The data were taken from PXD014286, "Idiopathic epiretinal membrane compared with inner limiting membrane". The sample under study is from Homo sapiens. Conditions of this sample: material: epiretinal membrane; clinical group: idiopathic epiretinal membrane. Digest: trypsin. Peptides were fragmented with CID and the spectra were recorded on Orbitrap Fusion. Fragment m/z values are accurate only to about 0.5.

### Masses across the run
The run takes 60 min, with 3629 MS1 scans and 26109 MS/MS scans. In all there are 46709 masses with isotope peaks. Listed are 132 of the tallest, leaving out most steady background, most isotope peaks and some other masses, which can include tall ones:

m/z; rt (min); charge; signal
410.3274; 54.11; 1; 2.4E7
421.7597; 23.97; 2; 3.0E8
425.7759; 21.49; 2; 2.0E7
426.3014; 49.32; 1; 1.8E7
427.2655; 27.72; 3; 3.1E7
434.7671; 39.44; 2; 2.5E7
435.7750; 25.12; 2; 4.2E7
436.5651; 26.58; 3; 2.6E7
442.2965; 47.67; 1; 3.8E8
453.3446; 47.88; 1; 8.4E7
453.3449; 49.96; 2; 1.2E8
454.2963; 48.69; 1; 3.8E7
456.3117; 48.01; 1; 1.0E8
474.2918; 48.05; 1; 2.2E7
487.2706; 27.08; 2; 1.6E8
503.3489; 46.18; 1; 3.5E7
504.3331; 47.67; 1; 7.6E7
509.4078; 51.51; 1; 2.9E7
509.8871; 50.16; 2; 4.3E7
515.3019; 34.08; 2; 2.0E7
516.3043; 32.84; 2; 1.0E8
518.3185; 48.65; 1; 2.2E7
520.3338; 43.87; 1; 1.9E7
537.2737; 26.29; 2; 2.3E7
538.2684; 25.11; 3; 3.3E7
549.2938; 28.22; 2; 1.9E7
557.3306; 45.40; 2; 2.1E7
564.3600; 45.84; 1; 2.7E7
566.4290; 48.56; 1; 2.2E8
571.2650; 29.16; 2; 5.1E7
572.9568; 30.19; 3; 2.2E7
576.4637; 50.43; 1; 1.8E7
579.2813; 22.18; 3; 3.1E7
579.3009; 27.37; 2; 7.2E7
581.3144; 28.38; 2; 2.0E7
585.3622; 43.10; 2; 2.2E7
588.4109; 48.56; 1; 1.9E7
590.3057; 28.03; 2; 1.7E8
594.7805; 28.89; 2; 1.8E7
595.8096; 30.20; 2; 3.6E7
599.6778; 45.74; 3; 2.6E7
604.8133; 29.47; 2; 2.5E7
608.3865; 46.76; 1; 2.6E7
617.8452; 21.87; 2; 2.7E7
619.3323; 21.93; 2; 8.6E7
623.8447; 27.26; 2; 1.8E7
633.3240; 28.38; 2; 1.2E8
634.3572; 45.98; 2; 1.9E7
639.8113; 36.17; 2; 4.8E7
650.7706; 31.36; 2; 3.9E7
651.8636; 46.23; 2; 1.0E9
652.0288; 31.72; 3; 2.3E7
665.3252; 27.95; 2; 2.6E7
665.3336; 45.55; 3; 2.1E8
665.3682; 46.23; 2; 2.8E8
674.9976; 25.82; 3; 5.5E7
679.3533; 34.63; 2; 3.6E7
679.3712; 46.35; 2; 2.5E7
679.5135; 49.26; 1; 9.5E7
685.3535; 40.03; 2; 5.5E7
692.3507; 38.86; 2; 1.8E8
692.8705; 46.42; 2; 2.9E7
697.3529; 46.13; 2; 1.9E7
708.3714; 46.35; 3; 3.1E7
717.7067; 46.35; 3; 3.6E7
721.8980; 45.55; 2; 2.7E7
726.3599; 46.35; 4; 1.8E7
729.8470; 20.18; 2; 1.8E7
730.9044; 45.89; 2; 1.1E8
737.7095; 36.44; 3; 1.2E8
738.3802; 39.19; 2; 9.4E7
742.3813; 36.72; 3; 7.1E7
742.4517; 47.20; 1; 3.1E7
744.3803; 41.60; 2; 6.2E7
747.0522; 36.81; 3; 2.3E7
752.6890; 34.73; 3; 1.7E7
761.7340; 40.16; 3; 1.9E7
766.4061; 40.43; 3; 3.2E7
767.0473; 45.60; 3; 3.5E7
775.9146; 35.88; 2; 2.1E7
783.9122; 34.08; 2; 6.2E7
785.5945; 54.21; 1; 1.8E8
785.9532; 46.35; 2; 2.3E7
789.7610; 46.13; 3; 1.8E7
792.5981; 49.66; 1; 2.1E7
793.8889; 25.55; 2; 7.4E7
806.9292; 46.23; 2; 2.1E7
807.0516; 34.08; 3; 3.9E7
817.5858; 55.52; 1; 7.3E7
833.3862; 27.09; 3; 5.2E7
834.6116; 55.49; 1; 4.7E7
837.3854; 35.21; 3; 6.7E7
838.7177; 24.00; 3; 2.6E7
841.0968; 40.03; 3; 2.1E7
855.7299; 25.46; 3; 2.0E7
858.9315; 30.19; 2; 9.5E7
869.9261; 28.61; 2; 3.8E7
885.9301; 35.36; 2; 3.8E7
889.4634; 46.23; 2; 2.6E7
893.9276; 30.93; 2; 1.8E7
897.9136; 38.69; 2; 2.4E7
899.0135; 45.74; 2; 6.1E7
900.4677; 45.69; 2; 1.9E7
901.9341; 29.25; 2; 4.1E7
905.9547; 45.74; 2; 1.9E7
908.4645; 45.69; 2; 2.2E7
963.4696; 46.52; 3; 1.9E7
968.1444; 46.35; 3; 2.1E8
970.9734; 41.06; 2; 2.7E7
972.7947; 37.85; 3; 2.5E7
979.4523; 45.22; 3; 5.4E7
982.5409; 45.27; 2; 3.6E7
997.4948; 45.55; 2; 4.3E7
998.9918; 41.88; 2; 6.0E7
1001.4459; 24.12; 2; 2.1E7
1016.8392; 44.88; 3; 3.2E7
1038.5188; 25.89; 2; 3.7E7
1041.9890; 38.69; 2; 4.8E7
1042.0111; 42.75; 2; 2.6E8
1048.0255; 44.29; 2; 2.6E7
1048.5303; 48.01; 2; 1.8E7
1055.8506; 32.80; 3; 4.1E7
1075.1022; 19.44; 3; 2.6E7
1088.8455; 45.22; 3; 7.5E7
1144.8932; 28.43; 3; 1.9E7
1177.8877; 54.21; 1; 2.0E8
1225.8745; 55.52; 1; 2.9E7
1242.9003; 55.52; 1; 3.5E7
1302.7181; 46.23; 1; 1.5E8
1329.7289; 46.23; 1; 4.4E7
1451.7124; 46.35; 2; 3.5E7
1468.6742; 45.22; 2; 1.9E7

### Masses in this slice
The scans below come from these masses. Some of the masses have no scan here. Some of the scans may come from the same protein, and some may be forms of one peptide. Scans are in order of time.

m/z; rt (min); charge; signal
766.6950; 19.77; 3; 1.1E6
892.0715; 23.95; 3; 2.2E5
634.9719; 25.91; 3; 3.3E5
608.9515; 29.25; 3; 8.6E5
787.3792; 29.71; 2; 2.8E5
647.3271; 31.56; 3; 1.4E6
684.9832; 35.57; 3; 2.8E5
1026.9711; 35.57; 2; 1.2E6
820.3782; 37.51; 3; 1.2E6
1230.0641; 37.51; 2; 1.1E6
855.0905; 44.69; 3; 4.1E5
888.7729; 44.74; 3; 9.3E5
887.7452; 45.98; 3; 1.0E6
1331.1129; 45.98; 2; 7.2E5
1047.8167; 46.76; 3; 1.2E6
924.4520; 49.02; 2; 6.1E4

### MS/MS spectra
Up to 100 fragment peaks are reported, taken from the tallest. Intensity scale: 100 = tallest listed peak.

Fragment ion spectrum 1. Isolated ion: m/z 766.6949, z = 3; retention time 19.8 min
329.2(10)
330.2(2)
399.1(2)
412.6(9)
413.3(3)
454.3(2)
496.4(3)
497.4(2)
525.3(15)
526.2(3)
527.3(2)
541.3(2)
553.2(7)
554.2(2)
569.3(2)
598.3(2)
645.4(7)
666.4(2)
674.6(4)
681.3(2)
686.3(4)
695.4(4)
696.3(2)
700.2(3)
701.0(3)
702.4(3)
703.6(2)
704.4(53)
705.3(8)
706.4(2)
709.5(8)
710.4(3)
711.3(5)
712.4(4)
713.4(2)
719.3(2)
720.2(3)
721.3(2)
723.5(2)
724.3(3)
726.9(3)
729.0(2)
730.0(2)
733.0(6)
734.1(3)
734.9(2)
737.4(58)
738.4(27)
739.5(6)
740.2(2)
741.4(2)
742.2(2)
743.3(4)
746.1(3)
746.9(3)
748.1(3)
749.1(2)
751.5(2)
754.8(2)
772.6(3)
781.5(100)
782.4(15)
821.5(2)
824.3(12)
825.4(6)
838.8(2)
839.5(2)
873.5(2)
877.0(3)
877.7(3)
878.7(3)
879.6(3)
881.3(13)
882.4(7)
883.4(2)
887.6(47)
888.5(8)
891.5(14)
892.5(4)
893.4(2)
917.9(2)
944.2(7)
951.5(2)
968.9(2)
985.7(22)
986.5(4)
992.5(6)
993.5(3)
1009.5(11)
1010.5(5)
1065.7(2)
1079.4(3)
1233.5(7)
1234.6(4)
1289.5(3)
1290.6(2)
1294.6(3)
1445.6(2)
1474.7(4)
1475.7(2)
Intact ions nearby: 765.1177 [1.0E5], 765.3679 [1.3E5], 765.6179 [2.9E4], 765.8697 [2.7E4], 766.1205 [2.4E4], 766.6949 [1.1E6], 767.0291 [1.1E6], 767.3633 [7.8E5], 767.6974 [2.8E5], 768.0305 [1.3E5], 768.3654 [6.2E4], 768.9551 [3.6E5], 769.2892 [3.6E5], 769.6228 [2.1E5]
Best match: APKDIPDPGP(+15.99)P(+15.99)GDQGP(+15.99)P(+15.99)GPDGPR [0.65] / APKDIPDP(+15.99)GPP(+15.99)GDQGP(+15.99)P(+15.99)GPDGPR [0.05]
From: Collagen alpha-4(IV) chain (COL4A4, P53420), if the peptide is right
Fragment ions, assuming the first: 329.2 (y_3), 541.3 (y_5), 598.3 (y_6), 711.3 (y_7), 824.3 (y_8), 412.6 (y_8^2), 881.3 (y_9), 1009.5 (y_10), 1294.6 (y_13), 704.4 (y_14^2), 781.5 (y_16^2), 887.6 (y_18^2), 525.3 (b_5), 737.4 (b_7), 891.5 (b_9), 1289.5 (b_13), 645.4 (b_13^2), 1474.7 (b_15), 985.7 (b_20^2), 873.5 (b_9-H2O), 526.2 (b_5 M+1), 738.4 (b_7 M+1), 825.4 (y_8 M+1), 882.4 (y_9 M+1), 892.5 (b_9 M+1), 1010.5 (y_10 M+1), 1290.6 (b_13 M+1), 1475.7 (b_15 M+1)

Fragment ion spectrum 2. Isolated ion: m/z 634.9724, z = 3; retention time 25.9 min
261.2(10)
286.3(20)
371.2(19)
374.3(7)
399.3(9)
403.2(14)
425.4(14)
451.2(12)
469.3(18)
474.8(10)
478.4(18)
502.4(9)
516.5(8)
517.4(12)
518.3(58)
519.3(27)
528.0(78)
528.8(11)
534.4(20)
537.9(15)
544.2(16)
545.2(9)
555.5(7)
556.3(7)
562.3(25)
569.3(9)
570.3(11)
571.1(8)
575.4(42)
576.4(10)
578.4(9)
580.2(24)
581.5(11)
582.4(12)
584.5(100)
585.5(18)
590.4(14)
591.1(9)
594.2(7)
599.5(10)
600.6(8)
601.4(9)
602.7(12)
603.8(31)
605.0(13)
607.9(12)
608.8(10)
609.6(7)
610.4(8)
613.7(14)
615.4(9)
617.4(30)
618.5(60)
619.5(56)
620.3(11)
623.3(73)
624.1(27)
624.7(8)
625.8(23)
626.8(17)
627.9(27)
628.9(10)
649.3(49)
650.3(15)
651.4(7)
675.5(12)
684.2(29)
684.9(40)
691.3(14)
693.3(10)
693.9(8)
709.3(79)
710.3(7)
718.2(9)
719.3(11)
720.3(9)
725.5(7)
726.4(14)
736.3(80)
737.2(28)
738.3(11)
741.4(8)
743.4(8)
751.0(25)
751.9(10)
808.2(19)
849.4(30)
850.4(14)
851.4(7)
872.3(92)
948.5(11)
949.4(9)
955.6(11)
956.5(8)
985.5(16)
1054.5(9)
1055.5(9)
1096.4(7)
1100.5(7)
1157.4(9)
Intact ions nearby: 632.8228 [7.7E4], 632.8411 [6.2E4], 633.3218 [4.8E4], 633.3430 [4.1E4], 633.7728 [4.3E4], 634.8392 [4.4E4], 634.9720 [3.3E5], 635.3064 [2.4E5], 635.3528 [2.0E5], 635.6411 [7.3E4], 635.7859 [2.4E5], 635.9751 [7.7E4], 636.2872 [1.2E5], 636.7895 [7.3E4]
Best match: EQQAQQEDPIERFER [0.30]
From: Rab GTPase-activating protein 1 (RABGAP1, Q9Y3P9), if the peptide is right
Fragment ions: 451.2 (y_3), 736.3 (y_5), 849.4 (y_6), 1054.5 (b_9), 528.0 (b_9^2), 584.5 (b_10^2), 649.3 (b_11^2), 575.4 (b_10-H2O^2), 737.2 (y_5 M+1), 850.4 (y_6 M+1)

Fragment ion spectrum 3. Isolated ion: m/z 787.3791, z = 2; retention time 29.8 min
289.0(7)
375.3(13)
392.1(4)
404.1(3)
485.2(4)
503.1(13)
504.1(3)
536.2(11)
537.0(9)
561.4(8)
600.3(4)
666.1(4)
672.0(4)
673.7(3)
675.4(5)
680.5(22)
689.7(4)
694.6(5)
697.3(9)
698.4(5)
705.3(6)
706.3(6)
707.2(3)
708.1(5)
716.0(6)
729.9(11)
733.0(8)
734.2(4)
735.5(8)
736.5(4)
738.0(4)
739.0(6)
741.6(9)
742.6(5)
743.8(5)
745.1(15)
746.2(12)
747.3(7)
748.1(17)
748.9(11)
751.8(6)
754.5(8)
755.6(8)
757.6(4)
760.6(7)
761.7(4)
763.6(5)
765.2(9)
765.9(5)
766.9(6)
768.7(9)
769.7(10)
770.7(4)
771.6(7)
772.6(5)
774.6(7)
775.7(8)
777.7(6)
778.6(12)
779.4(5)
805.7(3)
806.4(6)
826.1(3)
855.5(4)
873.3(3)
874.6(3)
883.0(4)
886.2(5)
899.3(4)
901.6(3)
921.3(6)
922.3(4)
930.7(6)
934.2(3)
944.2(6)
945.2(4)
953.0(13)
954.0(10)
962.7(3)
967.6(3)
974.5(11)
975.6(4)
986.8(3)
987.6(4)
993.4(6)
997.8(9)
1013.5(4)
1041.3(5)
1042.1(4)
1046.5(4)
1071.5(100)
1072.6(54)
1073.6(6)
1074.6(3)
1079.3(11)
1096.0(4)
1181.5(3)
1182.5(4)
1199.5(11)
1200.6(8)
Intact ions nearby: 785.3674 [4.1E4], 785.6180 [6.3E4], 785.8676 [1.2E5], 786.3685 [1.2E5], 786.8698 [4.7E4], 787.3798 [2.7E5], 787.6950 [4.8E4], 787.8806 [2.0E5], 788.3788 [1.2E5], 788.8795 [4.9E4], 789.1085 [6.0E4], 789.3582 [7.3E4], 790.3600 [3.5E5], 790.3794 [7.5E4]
Best match: VDC(+57.02)QPPAMNSVSLR [0.99]
From: Somatomedin-B and thrombospondin type-1 domain-containing protein (SBSPON, Q8IVN8)
Fragment ions: 375.3 (y_3), 561.4 (y_5), 675.4 (y_6), 806.4 (y_7), 974.5 (y_9), 1071.5 (y_10), 536.2 (y_10^2), 680.5 (y_12^2), 503.1 (b_4), 697.3 (b_6), 899.3 (b_8), 1013.5 (b_9), 485.2 (b_4-H2O), 1199.5 (b_11 or y_11), 778.6 (prec-H2O^2), 504.1 (b_4 M+1), 698.4 (b_6 M+1), 975.6 (y_9 M+1), 1072.6 (y_10 M+1)

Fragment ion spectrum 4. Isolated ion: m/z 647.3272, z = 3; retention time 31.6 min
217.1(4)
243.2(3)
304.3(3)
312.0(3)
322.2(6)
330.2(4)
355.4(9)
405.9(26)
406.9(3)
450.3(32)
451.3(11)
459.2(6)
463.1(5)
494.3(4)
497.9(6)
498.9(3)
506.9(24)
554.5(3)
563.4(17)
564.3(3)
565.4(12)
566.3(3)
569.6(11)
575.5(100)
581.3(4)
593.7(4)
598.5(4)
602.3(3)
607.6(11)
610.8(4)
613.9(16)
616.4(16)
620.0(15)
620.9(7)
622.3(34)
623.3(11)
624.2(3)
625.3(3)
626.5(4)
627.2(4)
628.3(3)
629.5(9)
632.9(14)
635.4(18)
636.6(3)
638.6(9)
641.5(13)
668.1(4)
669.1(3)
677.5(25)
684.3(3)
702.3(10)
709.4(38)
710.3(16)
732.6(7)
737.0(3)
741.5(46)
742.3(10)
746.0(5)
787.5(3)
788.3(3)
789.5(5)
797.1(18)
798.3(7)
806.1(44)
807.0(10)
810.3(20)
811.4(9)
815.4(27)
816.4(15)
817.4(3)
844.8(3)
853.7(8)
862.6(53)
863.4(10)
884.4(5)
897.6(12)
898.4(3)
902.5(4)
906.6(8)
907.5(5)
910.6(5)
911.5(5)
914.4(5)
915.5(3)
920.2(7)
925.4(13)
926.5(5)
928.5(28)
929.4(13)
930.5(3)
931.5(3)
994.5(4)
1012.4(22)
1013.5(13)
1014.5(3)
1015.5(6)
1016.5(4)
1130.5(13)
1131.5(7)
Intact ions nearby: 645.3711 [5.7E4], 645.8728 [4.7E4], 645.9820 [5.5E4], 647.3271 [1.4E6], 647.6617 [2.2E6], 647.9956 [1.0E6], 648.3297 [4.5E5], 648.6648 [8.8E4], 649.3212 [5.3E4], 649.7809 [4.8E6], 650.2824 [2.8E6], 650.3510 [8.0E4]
Best match: TDLEKDIISDTSGDFRK [0.99]
From: Annexin A2 (ANXA2, P07355) (or a close relative)
Fragment ions: 450.3 (y_3), 565.4 (y_4), 622.3 (y_5), 709.4 (y_6), 355.4 (y_6^2), 810.3 (y_7), 405.9 (y_7^2), 925.4 (y_8), 1012.4 (y_9), 506.9 (y_9^2), 563.4 (y_10^2), 620.0 (y_11^2), 677.5 (y_12^2), 741.5 (y_13^2), 806.1 (y_14^2), 862.6 (y_15^2), 575.5 (y_15^3), 613.9 (y_16^3), 330.2 (b_3), 459.2 (b_4), 702.3 (b_6), 815.4 (b_7), 928.5 (b_8), 1015.5 (b_9), 1130.5 (b_10), 616.4 (b_11^2), 746.0 (b_14^2), 897.6 (b_16^2), 641.5 (prec-H2O^3), 451.3 (y_3 M+1), 566.3 (y_4 M+1), 623.3 (y_5 M+1), 710.3 (y_6 M+1), 811.4 (y_7 M+1), 816.4 (b_7 M+1), 926.5 (y_8 M+1), 929.4 (b_8 M+1), 1013.5 (y_9 M+1), 1016.5 (b_9 M+1), 1131.5 (b_10 M+1)

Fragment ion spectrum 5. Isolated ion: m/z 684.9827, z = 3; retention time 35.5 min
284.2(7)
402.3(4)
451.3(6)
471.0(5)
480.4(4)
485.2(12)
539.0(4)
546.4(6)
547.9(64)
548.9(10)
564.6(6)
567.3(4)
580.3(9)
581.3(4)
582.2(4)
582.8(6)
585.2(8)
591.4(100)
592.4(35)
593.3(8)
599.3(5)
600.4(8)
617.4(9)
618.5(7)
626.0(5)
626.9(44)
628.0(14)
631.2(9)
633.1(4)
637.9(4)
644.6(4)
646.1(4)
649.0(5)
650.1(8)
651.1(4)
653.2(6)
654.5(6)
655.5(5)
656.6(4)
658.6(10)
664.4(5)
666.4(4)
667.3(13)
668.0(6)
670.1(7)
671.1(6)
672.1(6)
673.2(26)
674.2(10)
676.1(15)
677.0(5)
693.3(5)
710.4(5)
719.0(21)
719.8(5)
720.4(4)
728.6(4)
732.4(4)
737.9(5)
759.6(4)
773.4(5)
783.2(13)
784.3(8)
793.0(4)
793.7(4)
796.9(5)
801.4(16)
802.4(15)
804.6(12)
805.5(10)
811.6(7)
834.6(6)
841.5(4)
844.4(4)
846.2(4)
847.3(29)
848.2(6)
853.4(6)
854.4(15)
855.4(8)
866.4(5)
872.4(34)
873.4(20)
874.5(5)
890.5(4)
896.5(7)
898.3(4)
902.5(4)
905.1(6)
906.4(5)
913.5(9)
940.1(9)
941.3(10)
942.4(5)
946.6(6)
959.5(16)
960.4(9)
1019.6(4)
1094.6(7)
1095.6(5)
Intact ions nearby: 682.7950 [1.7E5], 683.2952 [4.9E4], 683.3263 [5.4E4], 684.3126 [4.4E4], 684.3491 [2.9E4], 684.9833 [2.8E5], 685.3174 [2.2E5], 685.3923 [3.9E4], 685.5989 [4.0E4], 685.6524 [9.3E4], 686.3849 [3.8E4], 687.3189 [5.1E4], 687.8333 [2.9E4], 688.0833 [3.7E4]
Best match: GSEGTGQALASPGSC(+57.02)LEEFR [0.99]
From: Collagen alpha-3(IV) chain (COL4A3, Q01955)
Fragment ions: 451.3 (y_3), 580.3 (y_4), 693.3 (y_5), 853.4 (y_6), 1094.6 (y_9), 547.9 (y_9^2), 591.4 (y_10^2), 626.9 (y_11^2), 719.0 (y_13^2), 617.4 (b_7), 801.4 (b_9), 872.4 (b_10), 959.5 (b_11), 940.1 (b_19^2), 854.4 (b_10-H2O), 783.2 (y_14^2 or b_9-H2O), 581.3 (y_4 M+1), 855.4 (b_10-H2O M+1), 873.4 (b_10 M+1), 960.4 (b_11 M+1), 1095.6 (y_9 M+1)

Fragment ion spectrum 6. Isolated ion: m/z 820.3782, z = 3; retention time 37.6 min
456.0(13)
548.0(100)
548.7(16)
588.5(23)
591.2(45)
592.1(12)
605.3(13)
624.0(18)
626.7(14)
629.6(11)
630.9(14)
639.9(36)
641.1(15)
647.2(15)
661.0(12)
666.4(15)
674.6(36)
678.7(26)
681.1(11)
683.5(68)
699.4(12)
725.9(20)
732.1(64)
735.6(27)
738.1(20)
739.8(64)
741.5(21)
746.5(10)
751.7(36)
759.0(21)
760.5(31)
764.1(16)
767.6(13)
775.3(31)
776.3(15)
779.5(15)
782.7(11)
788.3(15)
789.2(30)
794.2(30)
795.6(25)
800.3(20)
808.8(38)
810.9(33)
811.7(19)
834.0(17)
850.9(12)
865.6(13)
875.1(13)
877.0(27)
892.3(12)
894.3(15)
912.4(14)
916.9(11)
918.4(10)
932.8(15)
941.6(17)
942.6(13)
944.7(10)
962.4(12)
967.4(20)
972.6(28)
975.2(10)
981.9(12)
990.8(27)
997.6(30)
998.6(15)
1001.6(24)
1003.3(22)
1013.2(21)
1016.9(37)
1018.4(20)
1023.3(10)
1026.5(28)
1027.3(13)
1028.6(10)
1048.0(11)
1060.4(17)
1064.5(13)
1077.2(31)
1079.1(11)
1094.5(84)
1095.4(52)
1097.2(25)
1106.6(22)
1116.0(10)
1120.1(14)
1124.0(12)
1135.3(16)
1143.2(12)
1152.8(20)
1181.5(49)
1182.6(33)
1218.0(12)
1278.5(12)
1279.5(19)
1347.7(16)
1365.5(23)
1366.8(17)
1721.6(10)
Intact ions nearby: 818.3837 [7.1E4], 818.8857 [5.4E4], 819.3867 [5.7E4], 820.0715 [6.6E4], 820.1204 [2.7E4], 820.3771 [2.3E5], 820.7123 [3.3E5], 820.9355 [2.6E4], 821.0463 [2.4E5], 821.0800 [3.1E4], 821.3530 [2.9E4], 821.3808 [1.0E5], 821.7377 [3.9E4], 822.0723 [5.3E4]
Against scan 5, the neutral mass is about 406.19 Da heavier. Shared peaks include that scan's y_10^2. Shifted by that mass, divided by the ion's charge: that scan's b_7 to 1023.3 (b_11 here), b_10 to 1278.5 (b_14 here), b_19^2 to 1143.2 (b_23^2 here).
Best match: FTSAGSEGTGQALASPGSC(+57.02)LEEFR [0.90]
From: Collagen alpha-3(IV) chain (COL4A3, Q01955)
Fragment ions: 997.6 (y_8), 1181.5 (y_10), 591.2 (y_10^2), 782.7 (y_14^2), 1023.3 (b_11), 1278.5 (b_14), 639.9 (b_14^2), 732.1 (b_16^2), 760.5 (b_17^2), 1143.2 (b_23^2), 548.0 (b_12^2 or y_9^2), 683.5 (y_12^2 or b_15^2), 1094.5 (y_9 or b_12), 1365.5 (b_15 or y_12), 1182.6 (y_10 M+1)

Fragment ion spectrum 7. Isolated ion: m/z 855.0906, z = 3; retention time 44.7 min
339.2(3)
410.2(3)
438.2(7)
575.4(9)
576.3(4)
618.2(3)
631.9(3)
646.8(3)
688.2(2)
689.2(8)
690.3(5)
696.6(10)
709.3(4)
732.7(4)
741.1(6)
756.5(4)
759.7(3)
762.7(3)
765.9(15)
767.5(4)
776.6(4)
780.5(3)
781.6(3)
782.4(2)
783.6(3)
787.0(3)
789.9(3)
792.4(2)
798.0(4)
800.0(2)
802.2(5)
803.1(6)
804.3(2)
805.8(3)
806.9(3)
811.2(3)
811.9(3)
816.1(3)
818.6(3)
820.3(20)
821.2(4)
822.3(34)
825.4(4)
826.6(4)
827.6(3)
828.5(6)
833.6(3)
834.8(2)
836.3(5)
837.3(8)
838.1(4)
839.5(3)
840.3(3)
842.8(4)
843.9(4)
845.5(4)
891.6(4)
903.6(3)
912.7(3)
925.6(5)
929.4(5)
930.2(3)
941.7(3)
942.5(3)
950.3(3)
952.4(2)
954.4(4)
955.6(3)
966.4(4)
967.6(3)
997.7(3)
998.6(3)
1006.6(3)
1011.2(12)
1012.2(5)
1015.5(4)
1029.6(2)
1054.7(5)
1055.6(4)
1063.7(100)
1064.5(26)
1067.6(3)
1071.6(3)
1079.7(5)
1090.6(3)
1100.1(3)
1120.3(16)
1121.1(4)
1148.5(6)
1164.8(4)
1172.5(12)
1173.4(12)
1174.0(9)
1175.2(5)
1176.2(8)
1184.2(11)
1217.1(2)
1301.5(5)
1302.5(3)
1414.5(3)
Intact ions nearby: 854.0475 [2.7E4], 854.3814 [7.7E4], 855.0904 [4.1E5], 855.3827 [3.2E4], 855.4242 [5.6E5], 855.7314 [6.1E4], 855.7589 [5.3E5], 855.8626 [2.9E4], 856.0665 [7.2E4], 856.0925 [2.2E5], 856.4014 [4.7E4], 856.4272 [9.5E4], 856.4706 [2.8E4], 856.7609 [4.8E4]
Best match: VPQIPFGSSVHIEPYTELYHYS [0.99]
From: Nidogen-1 (NID1, P14543)
Fragment ions: 1172.5 (y_9), 1301.5 (y_10), 1414.5 (y_11), 1063.7 (y_18^2), 1120.3 (y_19^2), 1184.2 (y_20^2), 822.3 (y_21^3), 438.2 (b_4), 575.4 (b_11^2), 696.6 (b_13^2), 765.9 (b_20^3), 820.3 (b_21^3), 1302.5 (y_10 M+1)

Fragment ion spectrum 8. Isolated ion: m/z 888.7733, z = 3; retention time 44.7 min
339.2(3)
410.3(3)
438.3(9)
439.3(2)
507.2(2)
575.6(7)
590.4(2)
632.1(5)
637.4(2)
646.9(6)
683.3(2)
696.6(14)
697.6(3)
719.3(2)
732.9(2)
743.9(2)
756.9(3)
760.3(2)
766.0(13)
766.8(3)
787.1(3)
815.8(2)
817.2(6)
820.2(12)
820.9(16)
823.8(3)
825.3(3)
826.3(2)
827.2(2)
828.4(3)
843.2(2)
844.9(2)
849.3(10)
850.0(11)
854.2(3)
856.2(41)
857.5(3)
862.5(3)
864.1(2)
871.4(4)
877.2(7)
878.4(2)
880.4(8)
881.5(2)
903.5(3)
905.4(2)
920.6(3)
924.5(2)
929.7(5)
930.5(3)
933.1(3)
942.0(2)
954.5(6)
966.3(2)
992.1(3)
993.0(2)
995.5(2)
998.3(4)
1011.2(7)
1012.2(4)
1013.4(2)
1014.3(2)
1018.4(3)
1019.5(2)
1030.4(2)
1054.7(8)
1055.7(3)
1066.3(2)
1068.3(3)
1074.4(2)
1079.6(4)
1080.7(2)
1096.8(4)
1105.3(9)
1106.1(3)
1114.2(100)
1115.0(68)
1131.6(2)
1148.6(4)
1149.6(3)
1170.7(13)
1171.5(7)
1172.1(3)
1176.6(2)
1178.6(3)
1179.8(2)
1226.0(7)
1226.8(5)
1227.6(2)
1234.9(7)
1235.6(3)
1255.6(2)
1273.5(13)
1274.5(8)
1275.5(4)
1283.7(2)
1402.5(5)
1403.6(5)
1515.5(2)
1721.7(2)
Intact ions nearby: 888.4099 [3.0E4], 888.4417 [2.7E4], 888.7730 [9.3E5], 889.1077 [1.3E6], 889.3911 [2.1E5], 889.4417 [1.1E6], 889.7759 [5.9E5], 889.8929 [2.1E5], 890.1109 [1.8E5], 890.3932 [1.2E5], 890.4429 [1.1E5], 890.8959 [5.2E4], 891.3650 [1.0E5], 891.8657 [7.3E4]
Against scan 7, the neutral mass is about 101.05 Da heavier. Shared peaks include that scan's b_4, b_13^2, b_20^3 and b_21^3. Shifted by that mass, divided by the ion's charge: scan 7's y_9 to 1273.5 (y_10 here), y_10 to 1402.5 (y_11 here), y_18^2 to 1114.2 (y_19^2 here), y_19^2 to 1170.7 (y_20^2 here), y_21^3 to 856.2 (y_22^3 here).
Best match: VPQIPFGSSVHIEPYTELYHYST [0.99]
From: Nidogen-1 (NID1, P14543)
Fragment ions: 1176.6 (y_9), 1273.5 (y_10), 1402.5 (y_11), 992.1 (y_17^2), 1114.2 (y_19^2), 1170.7 (y_20^2), 856.2 (y_22^3), 438.3 (b_4), 696.6 (b_13^2), 1079.6 (b_19^2), 766.0 (b_20^3), 820.2 (b_21^3), 849.3 (b_22^3), 1105.3 (y_19-H2O^2), 850.0 (y_22-H2O^3), 439.3 (b_4 M+1), 1274.5 (y_10 M+1), 1403.6 (y_11 M+1)

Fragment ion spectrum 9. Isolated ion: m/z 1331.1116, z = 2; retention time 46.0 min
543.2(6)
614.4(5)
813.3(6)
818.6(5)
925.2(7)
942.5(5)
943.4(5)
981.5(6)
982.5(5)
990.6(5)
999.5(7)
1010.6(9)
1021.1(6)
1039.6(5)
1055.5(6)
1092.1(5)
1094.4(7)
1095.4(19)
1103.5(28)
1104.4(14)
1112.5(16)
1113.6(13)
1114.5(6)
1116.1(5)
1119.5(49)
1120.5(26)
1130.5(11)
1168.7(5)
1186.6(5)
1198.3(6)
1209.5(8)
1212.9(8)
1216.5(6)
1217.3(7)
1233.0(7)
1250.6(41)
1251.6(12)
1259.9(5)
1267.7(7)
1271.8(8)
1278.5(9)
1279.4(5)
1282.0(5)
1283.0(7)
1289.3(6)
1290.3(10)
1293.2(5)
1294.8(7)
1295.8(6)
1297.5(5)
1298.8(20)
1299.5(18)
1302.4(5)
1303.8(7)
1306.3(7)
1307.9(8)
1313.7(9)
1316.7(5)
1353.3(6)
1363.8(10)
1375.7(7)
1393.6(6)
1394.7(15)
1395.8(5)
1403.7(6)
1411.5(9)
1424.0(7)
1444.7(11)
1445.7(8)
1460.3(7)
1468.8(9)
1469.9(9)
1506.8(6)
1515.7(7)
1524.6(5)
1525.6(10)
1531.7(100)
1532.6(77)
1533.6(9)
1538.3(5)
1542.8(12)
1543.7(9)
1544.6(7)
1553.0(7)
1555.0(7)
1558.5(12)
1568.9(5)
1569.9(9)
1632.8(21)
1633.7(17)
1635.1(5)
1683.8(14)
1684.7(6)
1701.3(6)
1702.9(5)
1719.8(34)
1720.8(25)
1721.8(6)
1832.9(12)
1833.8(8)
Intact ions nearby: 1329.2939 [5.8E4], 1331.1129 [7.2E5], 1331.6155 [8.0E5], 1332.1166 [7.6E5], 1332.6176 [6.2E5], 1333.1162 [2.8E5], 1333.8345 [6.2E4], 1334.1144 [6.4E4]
Best match: NDYSYWLSTPALMPM(+15.99)NM(+15.99)APITGR [0.90]
From: Collagen alpha-3(IV) chain (COL4A3, Q01955)
Fragment ions: 543.2 (y_5), 614.4 (y_6), 1119.5 (y_10), 1250.6 (y_11), 1363.8 (y_12), 1531.7 (y_14), 1632.8 (y_15), 1719.8 (y_16), 1832.9 (y_17), 942.5 (b_7), 1130.5 (b_9), 1298.8 (b_11), 1411.5 (b_12), 1542.8 (b_13), 1112.5 (b_9-H2O), 1209.5 (b_10-H2O), 1393.6 (b_12-H2O), 1394.7 (b_12-NH3), 1524.6 (b_13-H2O), 1525.6 (b_13-NH3), 1120.5 (y_10 M+1), 1251.6 (y_11 M+1), 1395.8 (b_12-NH3 M+1), 1532.6 (y_14 M+1), 1543.7 (b_13 M+1), 1633.7 (y_15 M+1), 1720.8 (y_16 M+1), 1833.8 (y_17 M+1)

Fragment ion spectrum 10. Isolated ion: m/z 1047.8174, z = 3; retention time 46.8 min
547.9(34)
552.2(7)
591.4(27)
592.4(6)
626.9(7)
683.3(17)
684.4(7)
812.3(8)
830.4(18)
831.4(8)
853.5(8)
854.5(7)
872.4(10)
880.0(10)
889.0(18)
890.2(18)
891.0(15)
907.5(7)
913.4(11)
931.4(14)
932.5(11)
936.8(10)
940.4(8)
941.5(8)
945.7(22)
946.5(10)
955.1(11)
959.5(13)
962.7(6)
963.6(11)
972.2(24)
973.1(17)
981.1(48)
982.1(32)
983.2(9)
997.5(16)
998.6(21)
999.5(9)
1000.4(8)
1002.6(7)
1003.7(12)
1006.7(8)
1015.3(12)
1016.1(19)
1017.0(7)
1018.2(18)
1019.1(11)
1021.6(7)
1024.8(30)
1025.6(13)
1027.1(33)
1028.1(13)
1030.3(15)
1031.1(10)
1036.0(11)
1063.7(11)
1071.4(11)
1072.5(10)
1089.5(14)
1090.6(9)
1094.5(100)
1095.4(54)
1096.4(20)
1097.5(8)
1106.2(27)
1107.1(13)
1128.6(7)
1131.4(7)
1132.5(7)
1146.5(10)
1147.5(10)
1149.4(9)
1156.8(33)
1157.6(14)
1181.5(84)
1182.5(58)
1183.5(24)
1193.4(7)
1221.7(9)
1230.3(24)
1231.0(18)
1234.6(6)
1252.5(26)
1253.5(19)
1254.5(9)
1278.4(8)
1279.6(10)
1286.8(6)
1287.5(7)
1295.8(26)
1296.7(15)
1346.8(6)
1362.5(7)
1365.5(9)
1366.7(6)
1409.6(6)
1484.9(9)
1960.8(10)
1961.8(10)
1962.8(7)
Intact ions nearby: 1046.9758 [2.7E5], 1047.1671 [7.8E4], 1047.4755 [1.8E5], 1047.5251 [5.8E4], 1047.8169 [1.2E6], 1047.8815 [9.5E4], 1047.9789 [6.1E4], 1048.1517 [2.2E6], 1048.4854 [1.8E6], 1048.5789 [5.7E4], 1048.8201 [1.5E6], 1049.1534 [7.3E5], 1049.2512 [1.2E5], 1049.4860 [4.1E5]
Relative to scan 6, the neutral mass is about 682.32 Da heavier. The peaks in common include scan 6's y_8, y_10 and y_10^2. Moved by the same mass, divided by the ion's charge: scan 6's b_14 to 1960.8 (b_20 here), b_14^2 to 981.1 (b_20^2 here).
Best match: GFSFIMFTSAGSEGTGQALASPGSC(+57.02)LEEFR [0.99]
From: Collagen alpha-3(IV) chain (COL4A3, Q01955)
Fragment ions: 940.4 (y_7), 997.5 (y_8), 1094.5 (y_9), 547.9 (y_9^2), 1181.5 (y_10), 591.4 (y_10^2), 1252.5 (y_11), 626.9 (y_11^2), 1365.5 (y_12), 955.1 (y_18^2), 998.6 (y_19^2), 1027.1 (y_20^2), 1106.2 (y_22^2), 1156.8 (y_23^2), 1230.3 (y_24^2), 1295.8 (y_25^2), 552.2 (b_5), 683.3 (b_6), 830.4 (b_7), 931.4 (b_8), 1089.5 (b_10), 1146.5 (b_11), 1362.5 (b_13), 889.0 (b_18^2), 1960.8 (b_20), 981.1 (b_20^2), 1024.8 (b_21^2), 1234.6 (y_11-H2O), 1286.8 (y_25-H2O^2), 812.3 (b_7-H2O), 913.4 (b_8-H2O), 1071.4 (b_10-H2O), 1128.6 (b_11-H2O), 880.0 (b_18-H2O^2), 972.2 (b_20-H2O^2), 684.4 (b_6 M+1), 831.4 (b_7 M+1), 1072.5 (b_10-H2O M+1), 1090.6 (b_10 M+1), 1095.4 (y_9 M+1), 1182.5 (y_10 M+1), 1253.5 (y_11 M+1), 1366.7 (y_12 M+1), 1961.8 (b_20 M+1)

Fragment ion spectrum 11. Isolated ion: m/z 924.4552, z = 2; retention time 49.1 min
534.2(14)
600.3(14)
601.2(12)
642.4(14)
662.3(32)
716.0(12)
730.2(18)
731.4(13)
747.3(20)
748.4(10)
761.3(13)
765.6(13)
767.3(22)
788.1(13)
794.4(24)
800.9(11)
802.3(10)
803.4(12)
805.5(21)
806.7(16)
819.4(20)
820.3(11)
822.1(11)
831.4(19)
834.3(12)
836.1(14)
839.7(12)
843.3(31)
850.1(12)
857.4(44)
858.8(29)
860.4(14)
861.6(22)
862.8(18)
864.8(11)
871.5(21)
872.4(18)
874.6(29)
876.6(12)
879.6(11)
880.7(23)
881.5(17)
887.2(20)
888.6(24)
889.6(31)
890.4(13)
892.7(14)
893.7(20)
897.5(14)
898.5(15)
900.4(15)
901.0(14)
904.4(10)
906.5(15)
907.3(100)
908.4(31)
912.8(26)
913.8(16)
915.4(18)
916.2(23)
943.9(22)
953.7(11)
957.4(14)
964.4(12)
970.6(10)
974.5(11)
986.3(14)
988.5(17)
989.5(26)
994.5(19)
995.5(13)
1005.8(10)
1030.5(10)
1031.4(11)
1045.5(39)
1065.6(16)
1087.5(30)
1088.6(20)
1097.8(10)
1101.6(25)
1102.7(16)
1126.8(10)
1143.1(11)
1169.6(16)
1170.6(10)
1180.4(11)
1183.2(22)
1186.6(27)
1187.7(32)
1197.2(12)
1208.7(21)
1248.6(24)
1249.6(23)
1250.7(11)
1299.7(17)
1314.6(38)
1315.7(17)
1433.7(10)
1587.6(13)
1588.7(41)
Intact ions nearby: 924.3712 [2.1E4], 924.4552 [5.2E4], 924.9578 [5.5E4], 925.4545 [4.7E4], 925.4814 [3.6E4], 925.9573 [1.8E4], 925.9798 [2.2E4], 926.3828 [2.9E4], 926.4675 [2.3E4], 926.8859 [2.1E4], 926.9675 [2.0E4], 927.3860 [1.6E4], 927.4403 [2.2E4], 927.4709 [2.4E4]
Best match: GDLENAFLNLVQC(+57.02)IQN [0.99]
From: Annexin A2 (ANXA2, P07355)
Fragment ions: 534.2 (y_4), 662.3 (y_5), 761.3 (y_6), 988.5 (y_8), 1101.6 (y_9), 1248.6 (y_10), 1433.7 (y_12), 600.3 (b_6), 747.3 (b_7), 860.4 (b_8), 974.5 (b_9), 1087.5 (b_10), 1186.6 (b_11), 1314.6 (b_12), 857.4 (y_7-NH3), 730.2 (b_7-NH3), 843.3 (b_8-NH3), 957.4 (b_9-NH3), 1169.6 (b_11-NH3), 915.4 (prec-H2O^2), 748.4 (b_7 M+1), 1088.6 (b_10 M+1), 1102.7 (y_9 M+1), 1170.6 (b_11-NH3 M+1), 1249.6 (y_10 M+1), 1315.7 (b_12 M+1)

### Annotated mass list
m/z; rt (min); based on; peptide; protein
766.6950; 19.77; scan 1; APKDIPDPGP(+15.99)P(+15.99)GDQGP(+15.99)P(+15.99)GPDGPR (uncertain); COL4A4, if the peptide is right
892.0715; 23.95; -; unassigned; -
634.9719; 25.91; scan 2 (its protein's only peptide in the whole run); EQQAQQEDPIERFER (only a guess); RABGAP1, if the peptide is right (rests on one peptide)
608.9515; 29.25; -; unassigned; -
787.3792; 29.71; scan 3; VDC(+57.02)QPPAMNSVSLR; SBSPON
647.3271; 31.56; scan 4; TDLEKDIISDTSGDFRK; ANXA2 (or a close relative)
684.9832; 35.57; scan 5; GSEGTGQALASPGSC(+57.02)LEEFR; COL4A3
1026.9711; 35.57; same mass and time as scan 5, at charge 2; GSEGTGQALASPGSC(+57.02)LEEFR; COL4A3
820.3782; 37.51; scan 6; FTSAGSEGTGQALASPGSC(+57.02)LEEFR; COL4A3
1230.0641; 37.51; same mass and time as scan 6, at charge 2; FTSAGSEGTGQALASPGSC(+57.02)LEEFR; COL4A3
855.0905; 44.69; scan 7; VPQIPFGSSVHIEPYTELYHYS; NID1
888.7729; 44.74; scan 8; VPQIPFGSSVHIEPYTELYHYST; NID1
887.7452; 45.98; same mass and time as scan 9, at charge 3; NDYSYWLSTPALMPM(+15.99)NM(+15.99)APITGR; COL4A3
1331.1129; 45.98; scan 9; NDYSYWLSTPALMPM(+15.99)NM(+15.99)APITGR; COL4A3
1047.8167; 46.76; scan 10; GFSFIMFTSAGSEGTGQALASPGSC(+57.02)LEEFR; COL4A3
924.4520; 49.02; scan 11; GDLENAFLNLVQC(+57.02)IQN; ANXA2

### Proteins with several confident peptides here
- Scans 4 and 11: 2 peptides of Annexin A2 (ANXA2, P07355). These scans cover residues 153-169 and 250-265 of its 339 residues. 1 of the peptides could also come from a close relative.
- Scans 5, 6, 9 and 10: 4 peptides of Collagen alpha-3(IV) chain (COL4A3, Q01955). These scans cover residues 1517-1539 and 1580-1609 of its 1670 residues.
- Scans 7 and 8: 2 peptides of Nidogen-1 (NID1, P14543). These scans cover residues 556-578 of its 1247 residues.